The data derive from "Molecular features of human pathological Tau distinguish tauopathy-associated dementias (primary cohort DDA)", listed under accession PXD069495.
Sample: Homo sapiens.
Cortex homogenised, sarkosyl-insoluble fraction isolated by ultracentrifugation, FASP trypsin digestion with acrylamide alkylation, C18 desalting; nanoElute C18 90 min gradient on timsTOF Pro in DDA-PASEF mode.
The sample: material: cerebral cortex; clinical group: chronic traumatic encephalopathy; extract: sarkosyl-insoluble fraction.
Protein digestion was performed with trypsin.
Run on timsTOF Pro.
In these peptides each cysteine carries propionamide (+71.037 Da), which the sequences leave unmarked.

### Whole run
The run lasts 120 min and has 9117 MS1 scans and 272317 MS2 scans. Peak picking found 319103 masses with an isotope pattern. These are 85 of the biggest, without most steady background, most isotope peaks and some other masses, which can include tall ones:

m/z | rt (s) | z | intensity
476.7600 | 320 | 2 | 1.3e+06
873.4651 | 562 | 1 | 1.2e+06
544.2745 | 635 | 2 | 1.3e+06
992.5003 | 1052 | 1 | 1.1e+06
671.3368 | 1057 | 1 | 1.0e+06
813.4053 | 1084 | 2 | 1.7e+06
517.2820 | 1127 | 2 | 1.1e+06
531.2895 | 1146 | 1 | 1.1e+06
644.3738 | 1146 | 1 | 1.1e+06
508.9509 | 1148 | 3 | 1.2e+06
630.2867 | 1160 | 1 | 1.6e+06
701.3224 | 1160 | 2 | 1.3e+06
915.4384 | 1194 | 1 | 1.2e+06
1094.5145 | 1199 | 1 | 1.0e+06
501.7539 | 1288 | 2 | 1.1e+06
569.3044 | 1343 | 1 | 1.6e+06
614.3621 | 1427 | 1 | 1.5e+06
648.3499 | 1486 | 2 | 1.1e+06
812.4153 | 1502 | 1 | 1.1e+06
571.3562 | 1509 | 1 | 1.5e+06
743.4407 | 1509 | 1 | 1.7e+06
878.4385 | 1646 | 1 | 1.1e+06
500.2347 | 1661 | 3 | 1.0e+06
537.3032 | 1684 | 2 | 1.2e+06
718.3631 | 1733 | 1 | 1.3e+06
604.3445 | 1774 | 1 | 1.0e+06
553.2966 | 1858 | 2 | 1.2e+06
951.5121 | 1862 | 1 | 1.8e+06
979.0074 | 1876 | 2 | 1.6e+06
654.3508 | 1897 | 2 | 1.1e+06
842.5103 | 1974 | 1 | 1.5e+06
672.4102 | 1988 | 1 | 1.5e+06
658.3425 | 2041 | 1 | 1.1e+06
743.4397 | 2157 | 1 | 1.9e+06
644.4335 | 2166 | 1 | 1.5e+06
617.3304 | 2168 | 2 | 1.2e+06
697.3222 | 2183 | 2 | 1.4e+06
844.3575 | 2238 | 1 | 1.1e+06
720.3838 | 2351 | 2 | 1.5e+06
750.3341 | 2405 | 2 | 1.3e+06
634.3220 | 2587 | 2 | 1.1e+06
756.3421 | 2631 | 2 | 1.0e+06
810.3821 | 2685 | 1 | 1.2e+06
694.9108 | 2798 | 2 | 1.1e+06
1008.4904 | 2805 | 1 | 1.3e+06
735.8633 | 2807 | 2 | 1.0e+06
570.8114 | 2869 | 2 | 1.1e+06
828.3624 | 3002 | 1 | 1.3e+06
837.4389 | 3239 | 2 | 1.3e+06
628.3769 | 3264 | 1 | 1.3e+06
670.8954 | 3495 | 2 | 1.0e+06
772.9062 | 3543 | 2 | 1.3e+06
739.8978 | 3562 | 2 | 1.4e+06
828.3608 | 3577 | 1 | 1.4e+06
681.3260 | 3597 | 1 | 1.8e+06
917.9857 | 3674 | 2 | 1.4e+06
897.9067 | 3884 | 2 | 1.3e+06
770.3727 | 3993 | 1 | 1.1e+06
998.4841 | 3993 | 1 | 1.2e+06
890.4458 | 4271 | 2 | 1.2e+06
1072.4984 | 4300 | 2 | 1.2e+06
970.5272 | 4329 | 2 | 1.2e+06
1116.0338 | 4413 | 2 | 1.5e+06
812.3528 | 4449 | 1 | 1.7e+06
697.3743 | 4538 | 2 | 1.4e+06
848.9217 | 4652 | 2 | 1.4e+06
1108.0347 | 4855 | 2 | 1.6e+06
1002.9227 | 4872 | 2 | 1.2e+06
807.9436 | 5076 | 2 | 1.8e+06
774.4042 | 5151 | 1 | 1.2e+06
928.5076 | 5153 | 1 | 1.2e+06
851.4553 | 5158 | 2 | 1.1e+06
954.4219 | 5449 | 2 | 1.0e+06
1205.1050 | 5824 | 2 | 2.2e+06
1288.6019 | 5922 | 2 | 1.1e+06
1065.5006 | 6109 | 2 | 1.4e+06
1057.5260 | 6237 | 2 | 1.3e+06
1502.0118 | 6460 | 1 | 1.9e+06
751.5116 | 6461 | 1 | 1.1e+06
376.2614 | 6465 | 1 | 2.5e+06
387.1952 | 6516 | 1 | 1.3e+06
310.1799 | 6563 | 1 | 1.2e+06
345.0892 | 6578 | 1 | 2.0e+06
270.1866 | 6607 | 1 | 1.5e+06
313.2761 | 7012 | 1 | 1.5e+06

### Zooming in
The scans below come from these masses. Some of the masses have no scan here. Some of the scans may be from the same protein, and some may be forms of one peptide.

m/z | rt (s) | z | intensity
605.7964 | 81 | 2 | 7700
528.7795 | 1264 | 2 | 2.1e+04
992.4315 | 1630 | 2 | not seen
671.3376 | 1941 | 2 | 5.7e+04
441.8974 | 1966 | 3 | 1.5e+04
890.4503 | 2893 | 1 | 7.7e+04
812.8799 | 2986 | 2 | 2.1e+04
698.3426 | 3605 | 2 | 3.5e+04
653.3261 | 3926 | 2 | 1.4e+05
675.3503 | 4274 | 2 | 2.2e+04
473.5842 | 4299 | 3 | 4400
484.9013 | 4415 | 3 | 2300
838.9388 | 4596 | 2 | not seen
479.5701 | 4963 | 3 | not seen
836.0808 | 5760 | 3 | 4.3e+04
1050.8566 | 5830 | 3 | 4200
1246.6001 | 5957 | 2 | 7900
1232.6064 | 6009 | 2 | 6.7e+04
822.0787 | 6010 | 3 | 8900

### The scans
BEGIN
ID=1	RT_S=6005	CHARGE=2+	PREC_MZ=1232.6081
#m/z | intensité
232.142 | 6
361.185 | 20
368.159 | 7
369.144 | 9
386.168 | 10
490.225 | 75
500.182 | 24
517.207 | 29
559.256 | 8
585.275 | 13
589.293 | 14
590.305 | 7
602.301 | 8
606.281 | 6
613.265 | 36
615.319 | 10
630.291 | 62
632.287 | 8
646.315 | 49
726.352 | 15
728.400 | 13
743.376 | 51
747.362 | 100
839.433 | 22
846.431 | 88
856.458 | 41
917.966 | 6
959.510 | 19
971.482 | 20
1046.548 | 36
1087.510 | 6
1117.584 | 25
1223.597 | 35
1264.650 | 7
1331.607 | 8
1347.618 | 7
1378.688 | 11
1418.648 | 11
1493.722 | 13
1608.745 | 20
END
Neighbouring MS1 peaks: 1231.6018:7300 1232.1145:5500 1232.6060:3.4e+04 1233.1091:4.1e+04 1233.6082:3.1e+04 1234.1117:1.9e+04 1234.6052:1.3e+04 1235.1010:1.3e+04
Matched peaks:
- y7, 747.362
- y8, 846.431
- y4, 490.225
- b6, 630.291
- b7, 743.376
- y6, 646.315
- b8, 856.458
- b6-NH3, 613.265
- y10, 1046.548
- prec-H2O++, 1223.597
- b5, 517.207
- y11, 1117.584
- b5-NH3, 500.182
- b8-NH3, 839.433
- y15, 1608.745
- y3, 361.185
- b9, 971.482
- y9, 959.510
- b7-NH3, 726.352
- y5, 589.293
- y14, 1493.722
- y13, 1378.688
- b13, 1418.648
- b4, 386.168
- b4-NH3, 369.144
- b12, 1347.618
- b4-H2O, 368.159
- y12, 1264.650
- y17++, 917.966
- y2, 232.142
Peptide: QAADMILLDDNFASIVTGVEEGR - 99%

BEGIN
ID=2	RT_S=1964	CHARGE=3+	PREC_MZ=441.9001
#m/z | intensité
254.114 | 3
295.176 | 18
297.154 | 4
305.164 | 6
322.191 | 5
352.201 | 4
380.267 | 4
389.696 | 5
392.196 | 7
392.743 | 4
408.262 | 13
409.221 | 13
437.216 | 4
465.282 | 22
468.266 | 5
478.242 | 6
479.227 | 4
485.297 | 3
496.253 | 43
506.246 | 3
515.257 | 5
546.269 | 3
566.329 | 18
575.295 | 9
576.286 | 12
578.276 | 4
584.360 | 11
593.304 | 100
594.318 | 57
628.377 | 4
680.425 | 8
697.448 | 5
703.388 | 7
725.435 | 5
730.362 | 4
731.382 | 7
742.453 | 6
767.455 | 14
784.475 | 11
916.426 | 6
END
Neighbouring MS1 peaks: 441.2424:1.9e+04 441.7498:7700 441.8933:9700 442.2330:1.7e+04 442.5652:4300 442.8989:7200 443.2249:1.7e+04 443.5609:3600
Matched peaks: none made
Peptide: not identified

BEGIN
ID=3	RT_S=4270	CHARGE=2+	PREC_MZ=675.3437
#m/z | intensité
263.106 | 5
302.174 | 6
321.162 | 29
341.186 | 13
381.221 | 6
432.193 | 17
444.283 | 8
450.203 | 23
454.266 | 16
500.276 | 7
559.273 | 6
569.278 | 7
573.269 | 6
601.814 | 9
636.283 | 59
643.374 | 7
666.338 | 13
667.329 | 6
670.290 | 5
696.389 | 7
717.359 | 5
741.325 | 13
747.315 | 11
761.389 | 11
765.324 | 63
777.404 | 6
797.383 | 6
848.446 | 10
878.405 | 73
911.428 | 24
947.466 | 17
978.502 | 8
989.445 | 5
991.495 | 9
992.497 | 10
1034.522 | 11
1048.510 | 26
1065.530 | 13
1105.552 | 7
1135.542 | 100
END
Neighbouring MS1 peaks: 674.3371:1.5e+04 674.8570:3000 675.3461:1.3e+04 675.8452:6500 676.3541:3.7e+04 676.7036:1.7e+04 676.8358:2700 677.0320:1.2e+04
Matched peaks:
- y9, 1135.542
- y6, 878.405
- y5, 765.324
- y4, 636.283
- y2, 321.162
- y8, 1048.510
- y3, 450.203
- y3-H2O, 432.193
- b5-H2O, 454.266
- b4-H2O, 341.186
- prec-H2O++, 666.338
- y5-H2O, 747.315
- y7 isotope, 992.497
- y7, 991.495
- b7-H2O, 696.389
- b3, 302.174
- y9-H2O++, 559.273
Peptide: TLSGLLEWECK - 99%

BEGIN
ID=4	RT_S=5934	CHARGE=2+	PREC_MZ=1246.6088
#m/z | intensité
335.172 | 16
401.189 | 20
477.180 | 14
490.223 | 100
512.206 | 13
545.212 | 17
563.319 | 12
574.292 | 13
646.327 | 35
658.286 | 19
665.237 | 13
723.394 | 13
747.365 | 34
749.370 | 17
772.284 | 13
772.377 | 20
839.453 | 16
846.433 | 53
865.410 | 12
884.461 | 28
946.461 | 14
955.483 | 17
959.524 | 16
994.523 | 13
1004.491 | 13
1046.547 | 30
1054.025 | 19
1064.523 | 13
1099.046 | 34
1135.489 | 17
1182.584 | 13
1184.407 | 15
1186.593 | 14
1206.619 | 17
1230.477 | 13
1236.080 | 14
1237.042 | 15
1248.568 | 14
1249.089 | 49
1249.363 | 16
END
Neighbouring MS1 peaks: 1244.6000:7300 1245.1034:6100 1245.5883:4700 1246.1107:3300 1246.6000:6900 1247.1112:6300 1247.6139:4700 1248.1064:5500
Matched peaks: none made
Peptide: no peptide assigned

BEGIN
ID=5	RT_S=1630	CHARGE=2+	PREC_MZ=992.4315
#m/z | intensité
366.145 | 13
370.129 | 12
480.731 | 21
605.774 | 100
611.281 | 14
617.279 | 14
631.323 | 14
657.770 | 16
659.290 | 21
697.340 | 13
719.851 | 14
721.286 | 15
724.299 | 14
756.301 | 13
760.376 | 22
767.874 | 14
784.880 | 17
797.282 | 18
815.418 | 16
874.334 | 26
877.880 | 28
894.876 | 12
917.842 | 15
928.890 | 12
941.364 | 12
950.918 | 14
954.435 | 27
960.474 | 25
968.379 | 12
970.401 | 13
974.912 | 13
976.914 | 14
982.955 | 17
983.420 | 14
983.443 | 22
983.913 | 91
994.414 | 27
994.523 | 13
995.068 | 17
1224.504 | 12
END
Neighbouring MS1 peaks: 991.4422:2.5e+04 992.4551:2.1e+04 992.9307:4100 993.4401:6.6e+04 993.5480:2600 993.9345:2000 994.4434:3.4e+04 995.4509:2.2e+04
Matched peaks:
- y10++, 605.774
- prec-NH3++, 983.913
- y6, 760.376
- y8++, 480.731
- b6, 659.290
- prec-H2O++, 983.420
- y5, 631.323
- b7-H2O, 756.301
- b11, 1224.504
Peptide: TEEGEIDYSAEEGENRR - 90%

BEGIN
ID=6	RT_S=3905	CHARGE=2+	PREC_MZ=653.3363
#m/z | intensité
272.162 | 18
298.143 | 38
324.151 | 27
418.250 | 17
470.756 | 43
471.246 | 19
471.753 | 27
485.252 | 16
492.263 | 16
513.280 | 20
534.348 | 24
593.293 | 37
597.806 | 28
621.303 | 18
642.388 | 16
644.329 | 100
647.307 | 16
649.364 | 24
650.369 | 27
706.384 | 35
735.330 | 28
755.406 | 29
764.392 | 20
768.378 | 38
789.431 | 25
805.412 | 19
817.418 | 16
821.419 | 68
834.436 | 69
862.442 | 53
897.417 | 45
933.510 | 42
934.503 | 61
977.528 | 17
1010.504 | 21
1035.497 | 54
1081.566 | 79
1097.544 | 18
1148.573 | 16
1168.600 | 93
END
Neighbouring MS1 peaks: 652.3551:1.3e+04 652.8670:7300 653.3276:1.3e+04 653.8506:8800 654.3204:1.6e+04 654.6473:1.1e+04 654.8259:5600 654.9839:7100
Matched peaks:
- prec-H2O++, 644.329
- y10, 1168.600
- y9, 1081.566
- y7, 821.419
- y8, 934.503
- y4, 534.348
- y5, 649.364
- y6, 764.392
- y3-NH3, 418.250
- b4, 485.252
Peptide: HSFLGDDVFLR - 99%

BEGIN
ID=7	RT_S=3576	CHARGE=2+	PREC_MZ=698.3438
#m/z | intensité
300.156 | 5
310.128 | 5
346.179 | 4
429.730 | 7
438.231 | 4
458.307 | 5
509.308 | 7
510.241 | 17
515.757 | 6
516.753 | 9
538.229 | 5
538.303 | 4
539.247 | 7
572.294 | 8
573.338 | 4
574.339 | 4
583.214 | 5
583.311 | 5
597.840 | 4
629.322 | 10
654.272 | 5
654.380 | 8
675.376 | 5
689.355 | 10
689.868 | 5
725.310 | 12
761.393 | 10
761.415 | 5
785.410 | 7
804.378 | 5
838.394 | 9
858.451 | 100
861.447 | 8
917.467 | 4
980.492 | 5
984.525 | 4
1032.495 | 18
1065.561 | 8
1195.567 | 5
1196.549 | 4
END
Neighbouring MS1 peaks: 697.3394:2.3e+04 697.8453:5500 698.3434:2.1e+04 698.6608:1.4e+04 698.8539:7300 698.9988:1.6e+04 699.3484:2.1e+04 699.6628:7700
Matched peaks:
- y8, 858.451
- y9, 1032.495
- a4, 510.241
- y7, 761.393
- y9++, 516.753
- y8++, 429.730
- y4, 458.307
- y10, 1195.567
- b4, 538.229
- b3-H2O, 346.179
- y5, 573.338
Peptide: LSYCPGMDVALR - 99%

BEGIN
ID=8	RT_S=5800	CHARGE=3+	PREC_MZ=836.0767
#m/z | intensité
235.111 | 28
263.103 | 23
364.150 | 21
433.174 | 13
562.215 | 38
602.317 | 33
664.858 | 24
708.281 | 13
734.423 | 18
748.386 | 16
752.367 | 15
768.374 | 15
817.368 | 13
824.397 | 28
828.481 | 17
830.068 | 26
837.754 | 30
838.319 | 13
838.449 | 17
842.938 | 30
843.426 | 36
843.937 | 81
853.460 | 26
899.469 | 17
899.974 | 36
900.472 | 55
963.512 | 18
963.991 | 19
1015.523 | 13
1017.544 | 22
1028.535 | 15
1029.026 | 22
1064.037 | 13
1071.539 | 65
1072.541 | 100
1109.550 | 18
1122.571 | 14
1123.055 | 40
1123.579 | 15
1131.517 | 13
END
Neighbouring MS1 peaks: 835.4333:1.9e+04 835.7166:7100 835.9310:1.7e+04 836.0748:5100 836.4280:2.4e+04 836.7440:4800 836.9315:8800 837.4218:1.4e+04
Matched peaks:
- y15++ isotope, 900.472
- b5-H2O, 562.215
- y15++, 899.974
- y14++, 843.426
- a2, 235.111
- prec-H2O+++, 830.068
- y11++, 664.858
- b2, 263.103
- b3, 364.150
- y16++, 963.991
- y6, 734.423
- y17++, 1028.535
- y19++, 1122.571
- b6, 708.281
- b4-H2O, 433.174
Peptide: DFTSEQIDEILQN[Deamidated]HTEIVFAR - 60%; alternatively DFTSEQIDEILQ[Deamidated]NHTEIVFAR - 25%; alternatively something else - 15%
The site of the modification is ambiguous.

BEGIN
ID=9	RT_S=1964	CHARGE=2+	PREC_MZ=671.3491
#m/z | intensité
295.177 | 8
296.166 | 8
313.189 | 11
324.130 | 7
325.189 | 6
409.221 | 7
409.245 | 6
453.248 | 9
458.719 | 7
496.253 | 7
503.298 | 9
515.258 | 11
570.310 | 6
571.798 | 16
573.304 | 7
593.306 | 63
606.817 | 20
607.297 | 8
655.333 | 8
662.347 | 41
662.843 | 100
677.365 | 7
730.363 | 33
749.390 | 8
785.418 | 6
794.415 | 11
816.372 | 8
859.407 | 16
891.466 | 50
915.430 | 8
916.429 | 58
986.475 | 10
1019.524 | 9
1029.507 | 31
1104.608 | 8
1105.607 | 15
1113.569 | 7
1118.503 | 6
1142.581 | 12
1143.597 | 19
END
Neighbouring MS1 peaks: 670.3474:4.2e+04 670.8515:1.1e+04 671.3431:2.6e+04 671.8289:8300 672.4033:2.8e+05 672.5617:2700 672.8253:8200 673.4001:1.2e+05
Matched peaks:
- prec-NH3++, 662.843
- y5, 593.306
- y8, 916.429
- prec-H2O++, 662.347
- y6, 730.363
- y9, 1029.507
- y7, 859.407
- y10++, 571.798
- y10, 1142.581
- b3, 313.189
- y9++, 515.258
- b3-H2O, 295.177
- b7, 749.390
- y3, 409.221
- y4, 496.253
- internal-GEH, 324.130
- y8++, 458.719
- b4-NH3, 409.245
Peptide: QAILGEHPSSFR - 99%

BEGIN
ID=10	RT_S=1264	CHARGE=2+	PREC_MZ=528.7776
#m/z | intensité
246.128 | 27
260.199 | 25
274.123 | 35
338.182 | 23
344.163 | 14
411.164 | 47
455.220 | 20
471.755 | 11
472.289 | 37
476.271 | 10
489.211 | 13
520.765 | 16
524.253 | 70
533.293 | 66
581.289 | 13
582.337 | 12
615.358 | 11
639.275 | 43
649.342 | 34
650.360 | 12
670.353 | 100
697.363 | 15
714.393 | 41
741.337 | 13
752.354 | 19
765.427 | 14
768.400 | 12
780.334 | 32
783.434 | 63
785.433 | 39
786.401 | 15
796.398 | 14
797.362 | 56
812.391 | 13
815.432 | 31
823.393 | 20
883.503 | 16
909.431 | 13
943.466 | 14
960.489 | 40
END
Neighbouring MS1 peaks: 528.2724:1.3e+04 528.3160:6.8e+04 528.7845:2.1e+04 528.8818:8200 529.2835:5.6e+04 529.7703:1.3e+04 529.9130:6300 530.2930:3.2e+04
Matched peaks:
- y6, 670.353
- y5, 533.293
- y7, 783.434
- b7, 797.362
- internal-HGTD, 411.164
- b2, 274.123
- a2, 246.128
- y2, 260.199
- y7-H2O, 765.427
- b5, 581.289
- y4, 476.271
Peptide: CVIHGTDLK - 99%

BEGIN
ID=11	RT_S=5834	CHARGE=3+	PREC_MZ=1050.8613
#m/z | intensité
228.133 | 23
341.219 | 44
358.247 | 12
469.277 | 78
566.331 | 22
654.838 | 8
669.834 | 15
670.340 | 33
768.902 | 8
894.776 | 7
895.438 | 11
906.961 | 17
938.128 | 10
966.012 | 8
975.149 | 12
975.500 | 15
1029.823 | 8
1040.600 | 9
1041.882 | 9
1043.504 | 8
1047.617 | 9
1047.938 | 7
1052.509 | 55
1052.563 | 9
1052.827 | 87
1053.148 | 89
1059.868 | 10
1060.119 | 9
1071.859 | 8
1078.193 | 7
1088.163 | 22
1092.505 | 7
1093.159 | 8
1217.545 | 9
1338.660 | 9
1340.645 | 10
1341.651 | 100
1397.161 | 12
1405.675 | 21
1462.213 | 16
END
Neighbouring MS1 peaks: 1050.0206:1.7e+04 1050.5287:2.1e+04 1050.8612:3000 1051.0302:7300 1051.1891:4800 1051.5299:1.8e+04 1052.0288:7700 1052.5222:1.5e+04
Matched peaks:
- y22++, 1341.651
- b4, 469.277
- b3, 341.219
- b2, 228.133
- b5, 566.331
- y23++, 1405.675
- b15++, 906.961
- y24++, 1462.213
- y11++, 669.834
- y23-NH3++, 1397.161
- y24+++, 975.149
- y11, 1338.660
Peptide: NIIQPPSCVLHYYNVPLCVTEETFTK - 60%; alternatively something else - 40%

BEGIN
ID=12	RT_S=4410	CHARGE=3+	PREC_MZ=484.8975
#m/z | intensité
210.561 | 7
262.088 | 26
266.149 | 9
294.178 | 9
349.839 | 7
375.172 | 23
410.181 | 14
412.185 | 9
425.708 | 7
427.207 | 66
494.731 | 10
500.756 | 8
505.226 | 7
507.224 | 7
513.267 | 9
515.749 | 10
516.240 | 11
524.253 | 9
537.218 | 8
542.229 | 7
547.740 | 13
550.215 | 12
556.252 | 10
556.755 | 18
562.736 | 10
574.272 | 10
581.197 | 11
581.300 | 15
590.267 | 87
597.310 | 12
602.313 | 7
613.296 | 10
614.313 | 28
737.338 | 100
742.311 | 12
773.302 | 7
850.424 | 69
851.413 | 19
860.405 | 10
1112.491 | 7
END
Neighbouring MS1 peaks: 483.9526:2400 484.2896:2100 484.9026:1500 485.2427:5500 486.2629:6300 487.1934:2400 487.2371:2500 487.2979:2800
Matched peaks:
- y5, 737.338
- y4, 590.267
- y6, 850.424
- y3, 427.207
- internal-NM[Oxidation], 262.088
- internal-INM[Oxidation], 375.172
- y3-NH3, 410.181
- y8-NH3++, 547.740
- y8++, 556.252
- y8-CH4SO++, 524.253
- y6++, 425.708
Peptide: DIINM[Oxidation]LFYHDR - 90%

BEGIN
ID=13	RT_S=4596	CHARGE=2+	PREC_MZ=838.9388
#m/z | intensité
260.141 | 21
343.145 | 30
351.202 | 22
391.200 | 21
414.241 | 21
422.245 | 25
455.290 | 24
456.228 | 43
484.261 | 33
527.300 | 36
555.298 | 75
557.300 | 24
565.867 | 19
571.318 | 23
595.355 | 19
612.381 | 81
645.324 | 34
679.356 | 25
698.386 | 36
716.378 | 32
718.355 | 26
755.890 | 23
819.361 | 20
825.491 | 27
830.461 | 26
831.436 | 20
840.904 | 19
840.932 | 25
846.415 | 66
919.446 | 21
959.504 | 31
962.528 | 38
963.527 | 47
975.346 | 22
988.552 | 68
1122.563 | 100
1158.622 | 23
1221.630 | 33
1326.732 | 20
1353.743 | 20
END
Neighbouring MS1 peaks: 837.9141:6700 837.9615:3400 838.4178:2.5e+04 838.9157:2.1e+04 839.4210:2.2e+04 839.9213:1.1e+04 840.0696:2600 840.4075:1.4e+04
Matched peaks:
- y10, 1122.563
- b5, 555.298
- y8, 846.415
- b4, 456.228
- a5, 527.300
- internal-PCIV, 484.261
- y11, 1221.630
- y9, 959.504
- b3, 343.145
- b6, 718.355
- b7, 831.436
Peptide: APCIVYIDEIDAVGK - 90%

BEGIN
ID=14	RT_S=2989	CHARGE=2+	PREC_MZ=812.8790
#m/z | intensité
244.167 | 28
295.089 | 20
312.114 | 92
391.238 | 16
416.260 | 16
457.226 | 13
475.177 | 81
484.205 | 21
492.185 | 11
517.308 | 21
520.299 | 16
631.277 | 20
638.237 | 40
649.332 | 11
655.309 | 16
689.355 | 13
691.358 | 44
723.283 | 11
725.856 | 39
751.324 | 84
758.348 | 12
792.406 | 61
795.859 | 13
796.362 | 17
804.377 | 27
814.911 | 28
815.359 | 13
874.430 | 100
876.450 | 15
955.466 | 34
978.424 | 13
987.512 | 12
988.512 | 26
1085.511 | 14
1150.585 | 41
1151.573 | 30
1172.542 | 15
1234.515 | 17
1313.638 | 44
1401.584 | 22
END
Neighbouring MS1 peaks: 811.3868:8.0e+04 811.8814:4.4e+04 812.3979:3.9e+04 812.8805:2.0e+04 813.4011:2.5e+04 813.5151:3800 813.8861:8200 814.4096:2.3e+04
Matched peaks:
- y7, 874.430
- b2, 312.114
- b5, 751.324
- b3, 475.177
- y10, 1313.638
- y9, 1150.585
- b4, 638.237
- y11++, 725.856
- y2, 244.167
- prec-NH3++, 804.377
- internal-PEEQ, 484.205
- internal-PEEQF, 631.277
- b9, 1234.515
- y3, 391.238
- y8, 987.512
Peptide: CHYYLPEEQFPK - 99%

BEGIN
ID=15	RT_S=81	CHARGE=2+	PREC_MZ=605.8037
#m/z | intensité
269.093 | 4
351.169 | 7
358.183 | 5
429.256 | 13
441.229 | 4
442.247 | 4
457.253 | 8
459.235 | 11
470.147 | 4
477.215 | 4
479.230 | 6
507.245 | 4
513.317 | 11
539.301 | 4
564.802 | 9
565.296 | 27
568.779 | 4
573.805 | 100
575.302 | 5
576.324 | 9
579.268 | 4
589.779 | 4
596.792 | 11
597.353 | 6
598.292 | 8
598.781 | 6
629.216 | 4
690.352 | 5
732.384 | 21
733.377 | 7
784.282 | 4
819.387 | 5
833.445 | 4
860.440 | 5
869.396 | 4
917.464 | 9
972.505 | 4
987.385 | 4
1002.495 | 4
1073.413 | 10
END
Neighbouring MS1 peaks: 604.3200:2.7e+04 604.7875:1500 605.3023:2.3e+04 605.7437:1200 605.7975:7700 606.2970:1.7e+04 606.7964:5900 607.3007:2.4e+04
Matched peaks:
- prec-CH4SO++, 573.805
- b6, 732.384
- a4, 429.256
- b8++, 459.235
- prec-H2O++, 596.792
- b8, 917.464
- b4, 457.253
- y3, 351.169
- y4, 479.230
- b7, 860.440
- b3, 358.183
Peptide: RNSVFQQGM[Oxidation]K - 99%

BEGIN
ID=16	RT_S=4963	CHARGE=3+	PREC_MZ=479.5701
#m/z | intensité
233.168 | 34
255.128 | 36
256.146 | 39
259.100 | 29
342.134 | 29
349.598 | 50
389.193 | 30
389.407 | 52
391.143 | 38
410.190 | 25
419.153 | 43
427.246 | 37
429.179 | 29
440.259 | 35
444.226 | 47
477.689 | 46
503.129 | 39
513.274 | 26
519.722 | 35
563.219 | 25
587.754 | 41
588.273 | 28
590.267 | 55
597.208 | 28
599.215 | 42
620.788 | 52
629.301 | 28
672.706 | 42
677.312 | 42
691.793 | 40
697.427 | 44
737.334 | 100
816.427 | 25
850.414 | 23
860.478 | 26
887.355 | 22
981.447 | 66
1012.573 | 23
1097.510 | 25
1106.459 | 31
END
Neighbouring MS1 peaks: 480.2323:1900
Against scan 12, this peptide measures about 15.98 Da lighter. The peaks in common include scan 12's y4, y5 and y6.
Matched peaks:
- y5, 737.334
- y7, 981.447
- y4, 590.267
- y6, 850.414
Peptide: DIINMLFYHDR - 90%

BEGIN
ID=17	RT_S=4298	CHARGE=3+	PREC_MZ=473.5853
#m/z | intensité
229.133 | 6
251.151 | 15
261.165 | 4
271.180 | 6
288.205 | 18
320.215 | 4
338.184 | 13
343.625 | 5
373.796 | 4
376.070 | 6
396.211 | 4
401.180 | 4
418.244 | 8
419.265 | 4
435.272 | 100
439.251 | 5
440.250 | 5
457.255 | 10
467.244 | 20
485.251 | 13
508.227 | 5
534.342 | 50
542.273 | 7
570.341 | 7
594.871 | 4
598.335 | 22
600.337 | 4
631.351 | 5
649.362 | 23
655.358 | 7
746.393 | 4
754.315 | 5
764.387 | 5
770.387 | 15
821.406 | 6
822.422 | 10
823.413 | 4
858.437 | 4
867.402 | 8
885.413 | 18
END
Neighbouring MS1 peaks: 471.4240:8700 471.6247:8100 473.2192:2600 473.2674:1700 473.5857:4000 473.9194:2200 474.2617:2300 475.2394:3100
Compared with scan 6, the neutral mass is about 113.08 Da heavier. Shared peaks include that scan's y4, y5, y6 and y7. Shifted by that mass: that scan's b4 to 598.335 (b5 here).
Matched peaks:
- y3, 435.272
- y4, 534.342
- y5, 649.362
- b5, 598.335
- b4-H2O, 467.244
- y2, 288.205
- b8, 885.413
- b2, 251.151
- b7, 770.387
- b4, 485.251
- b3, 338.184
- a4, 457.255
- b8-H2O, 867.402
- y3-NH3, 418.244
- b6, 655.358
- a5, 570.341
- y7, 821.406
- y2-NH3, 271.180
- y6, 764.387
- y5-H2O, 631.351
- y6-H2O, 746.393
Peptide: LHSFLGDDVFLR - 99%

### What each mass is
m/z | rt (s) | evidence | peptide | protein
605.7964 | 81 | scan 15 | RNSVFQQGM[Oxidation]K | ATP1A3 (or a close relative)
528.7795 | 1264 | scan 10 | CVIHGTDLK | ATP1A3
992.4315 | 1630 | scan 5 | TEEGEIDYSAEEGENRR | HNRNPLL
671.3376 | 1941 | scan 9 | QAILGEHPSSFR | HNRNPLL
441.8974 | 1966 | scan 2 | unknown | -
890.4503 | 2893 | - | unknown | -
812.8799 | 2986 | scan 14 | CHYYLPEEQFPK | ATP1A3
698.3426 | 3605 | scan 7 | LSYCPGMDVALR | ATP1A3
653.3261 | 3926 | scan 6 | HSFLGDDVFLR | PYGL
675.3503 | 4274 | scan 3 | TLSGLLEWECK | HNRNPLL
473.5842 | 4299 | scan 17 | LHSFLGDDVFLR | PYGL
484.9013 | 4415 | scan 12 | DIINM[Oxidation]LFYHDR | PYGL
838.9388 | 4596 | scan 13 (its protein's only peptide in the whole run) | APCIVYIDEIDAVGK | SPG7 (rests on one peptide)
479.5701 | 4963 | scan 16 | DIINMLFYHDR | PYGL
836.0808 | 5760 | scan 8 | DFTSEQIDEILQN[Deamidated]HTEIVFAR (site uncertain) | ATP1A3
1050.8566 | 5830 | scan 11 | NIIQPPSCVLHYYNVPLCVTEETFTK (uncertain) | HNRNPLL, if the peptide is right
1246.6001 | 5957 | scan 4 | unknown | -
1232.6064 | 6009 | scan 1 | QAADMILLDDNFASIVTGVEEGR | ATP1A3 (or a close relative)
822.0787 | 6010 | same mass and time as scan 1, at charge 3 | QAADMILLDDNFASIVTGVEEGR | ATP1A3 (or a close relative)

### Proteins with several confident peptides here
- Scans 1, 7, 8, 10, 14 and 15: 6 peptides of Sodium/potassium-transporting ATPase subunit alpha-3 (ATP1A3, P13637). These scans cover residues 546-557, 653-682, 734-756, 931-940 and 958-969 of its 1013 residues. 2 of the peptides could also come from a close relative.
- Scans 3, 5 and 9: 3 peptides of Heterogeneous nuclear ribonucleoprotein L-like (HNRNPLL, Q8WVV9). These scans cover residues 27-43, 276-287 and 496-506 of its 542 residues. Scan 11 may belong here too.
- Scans 6, 12, 16 and 17: 3 peptides of Glycogen phosphorylase, liver form (PYGL, P06737). These scans cover residues 522-533 and 761-771 of its 847 residues.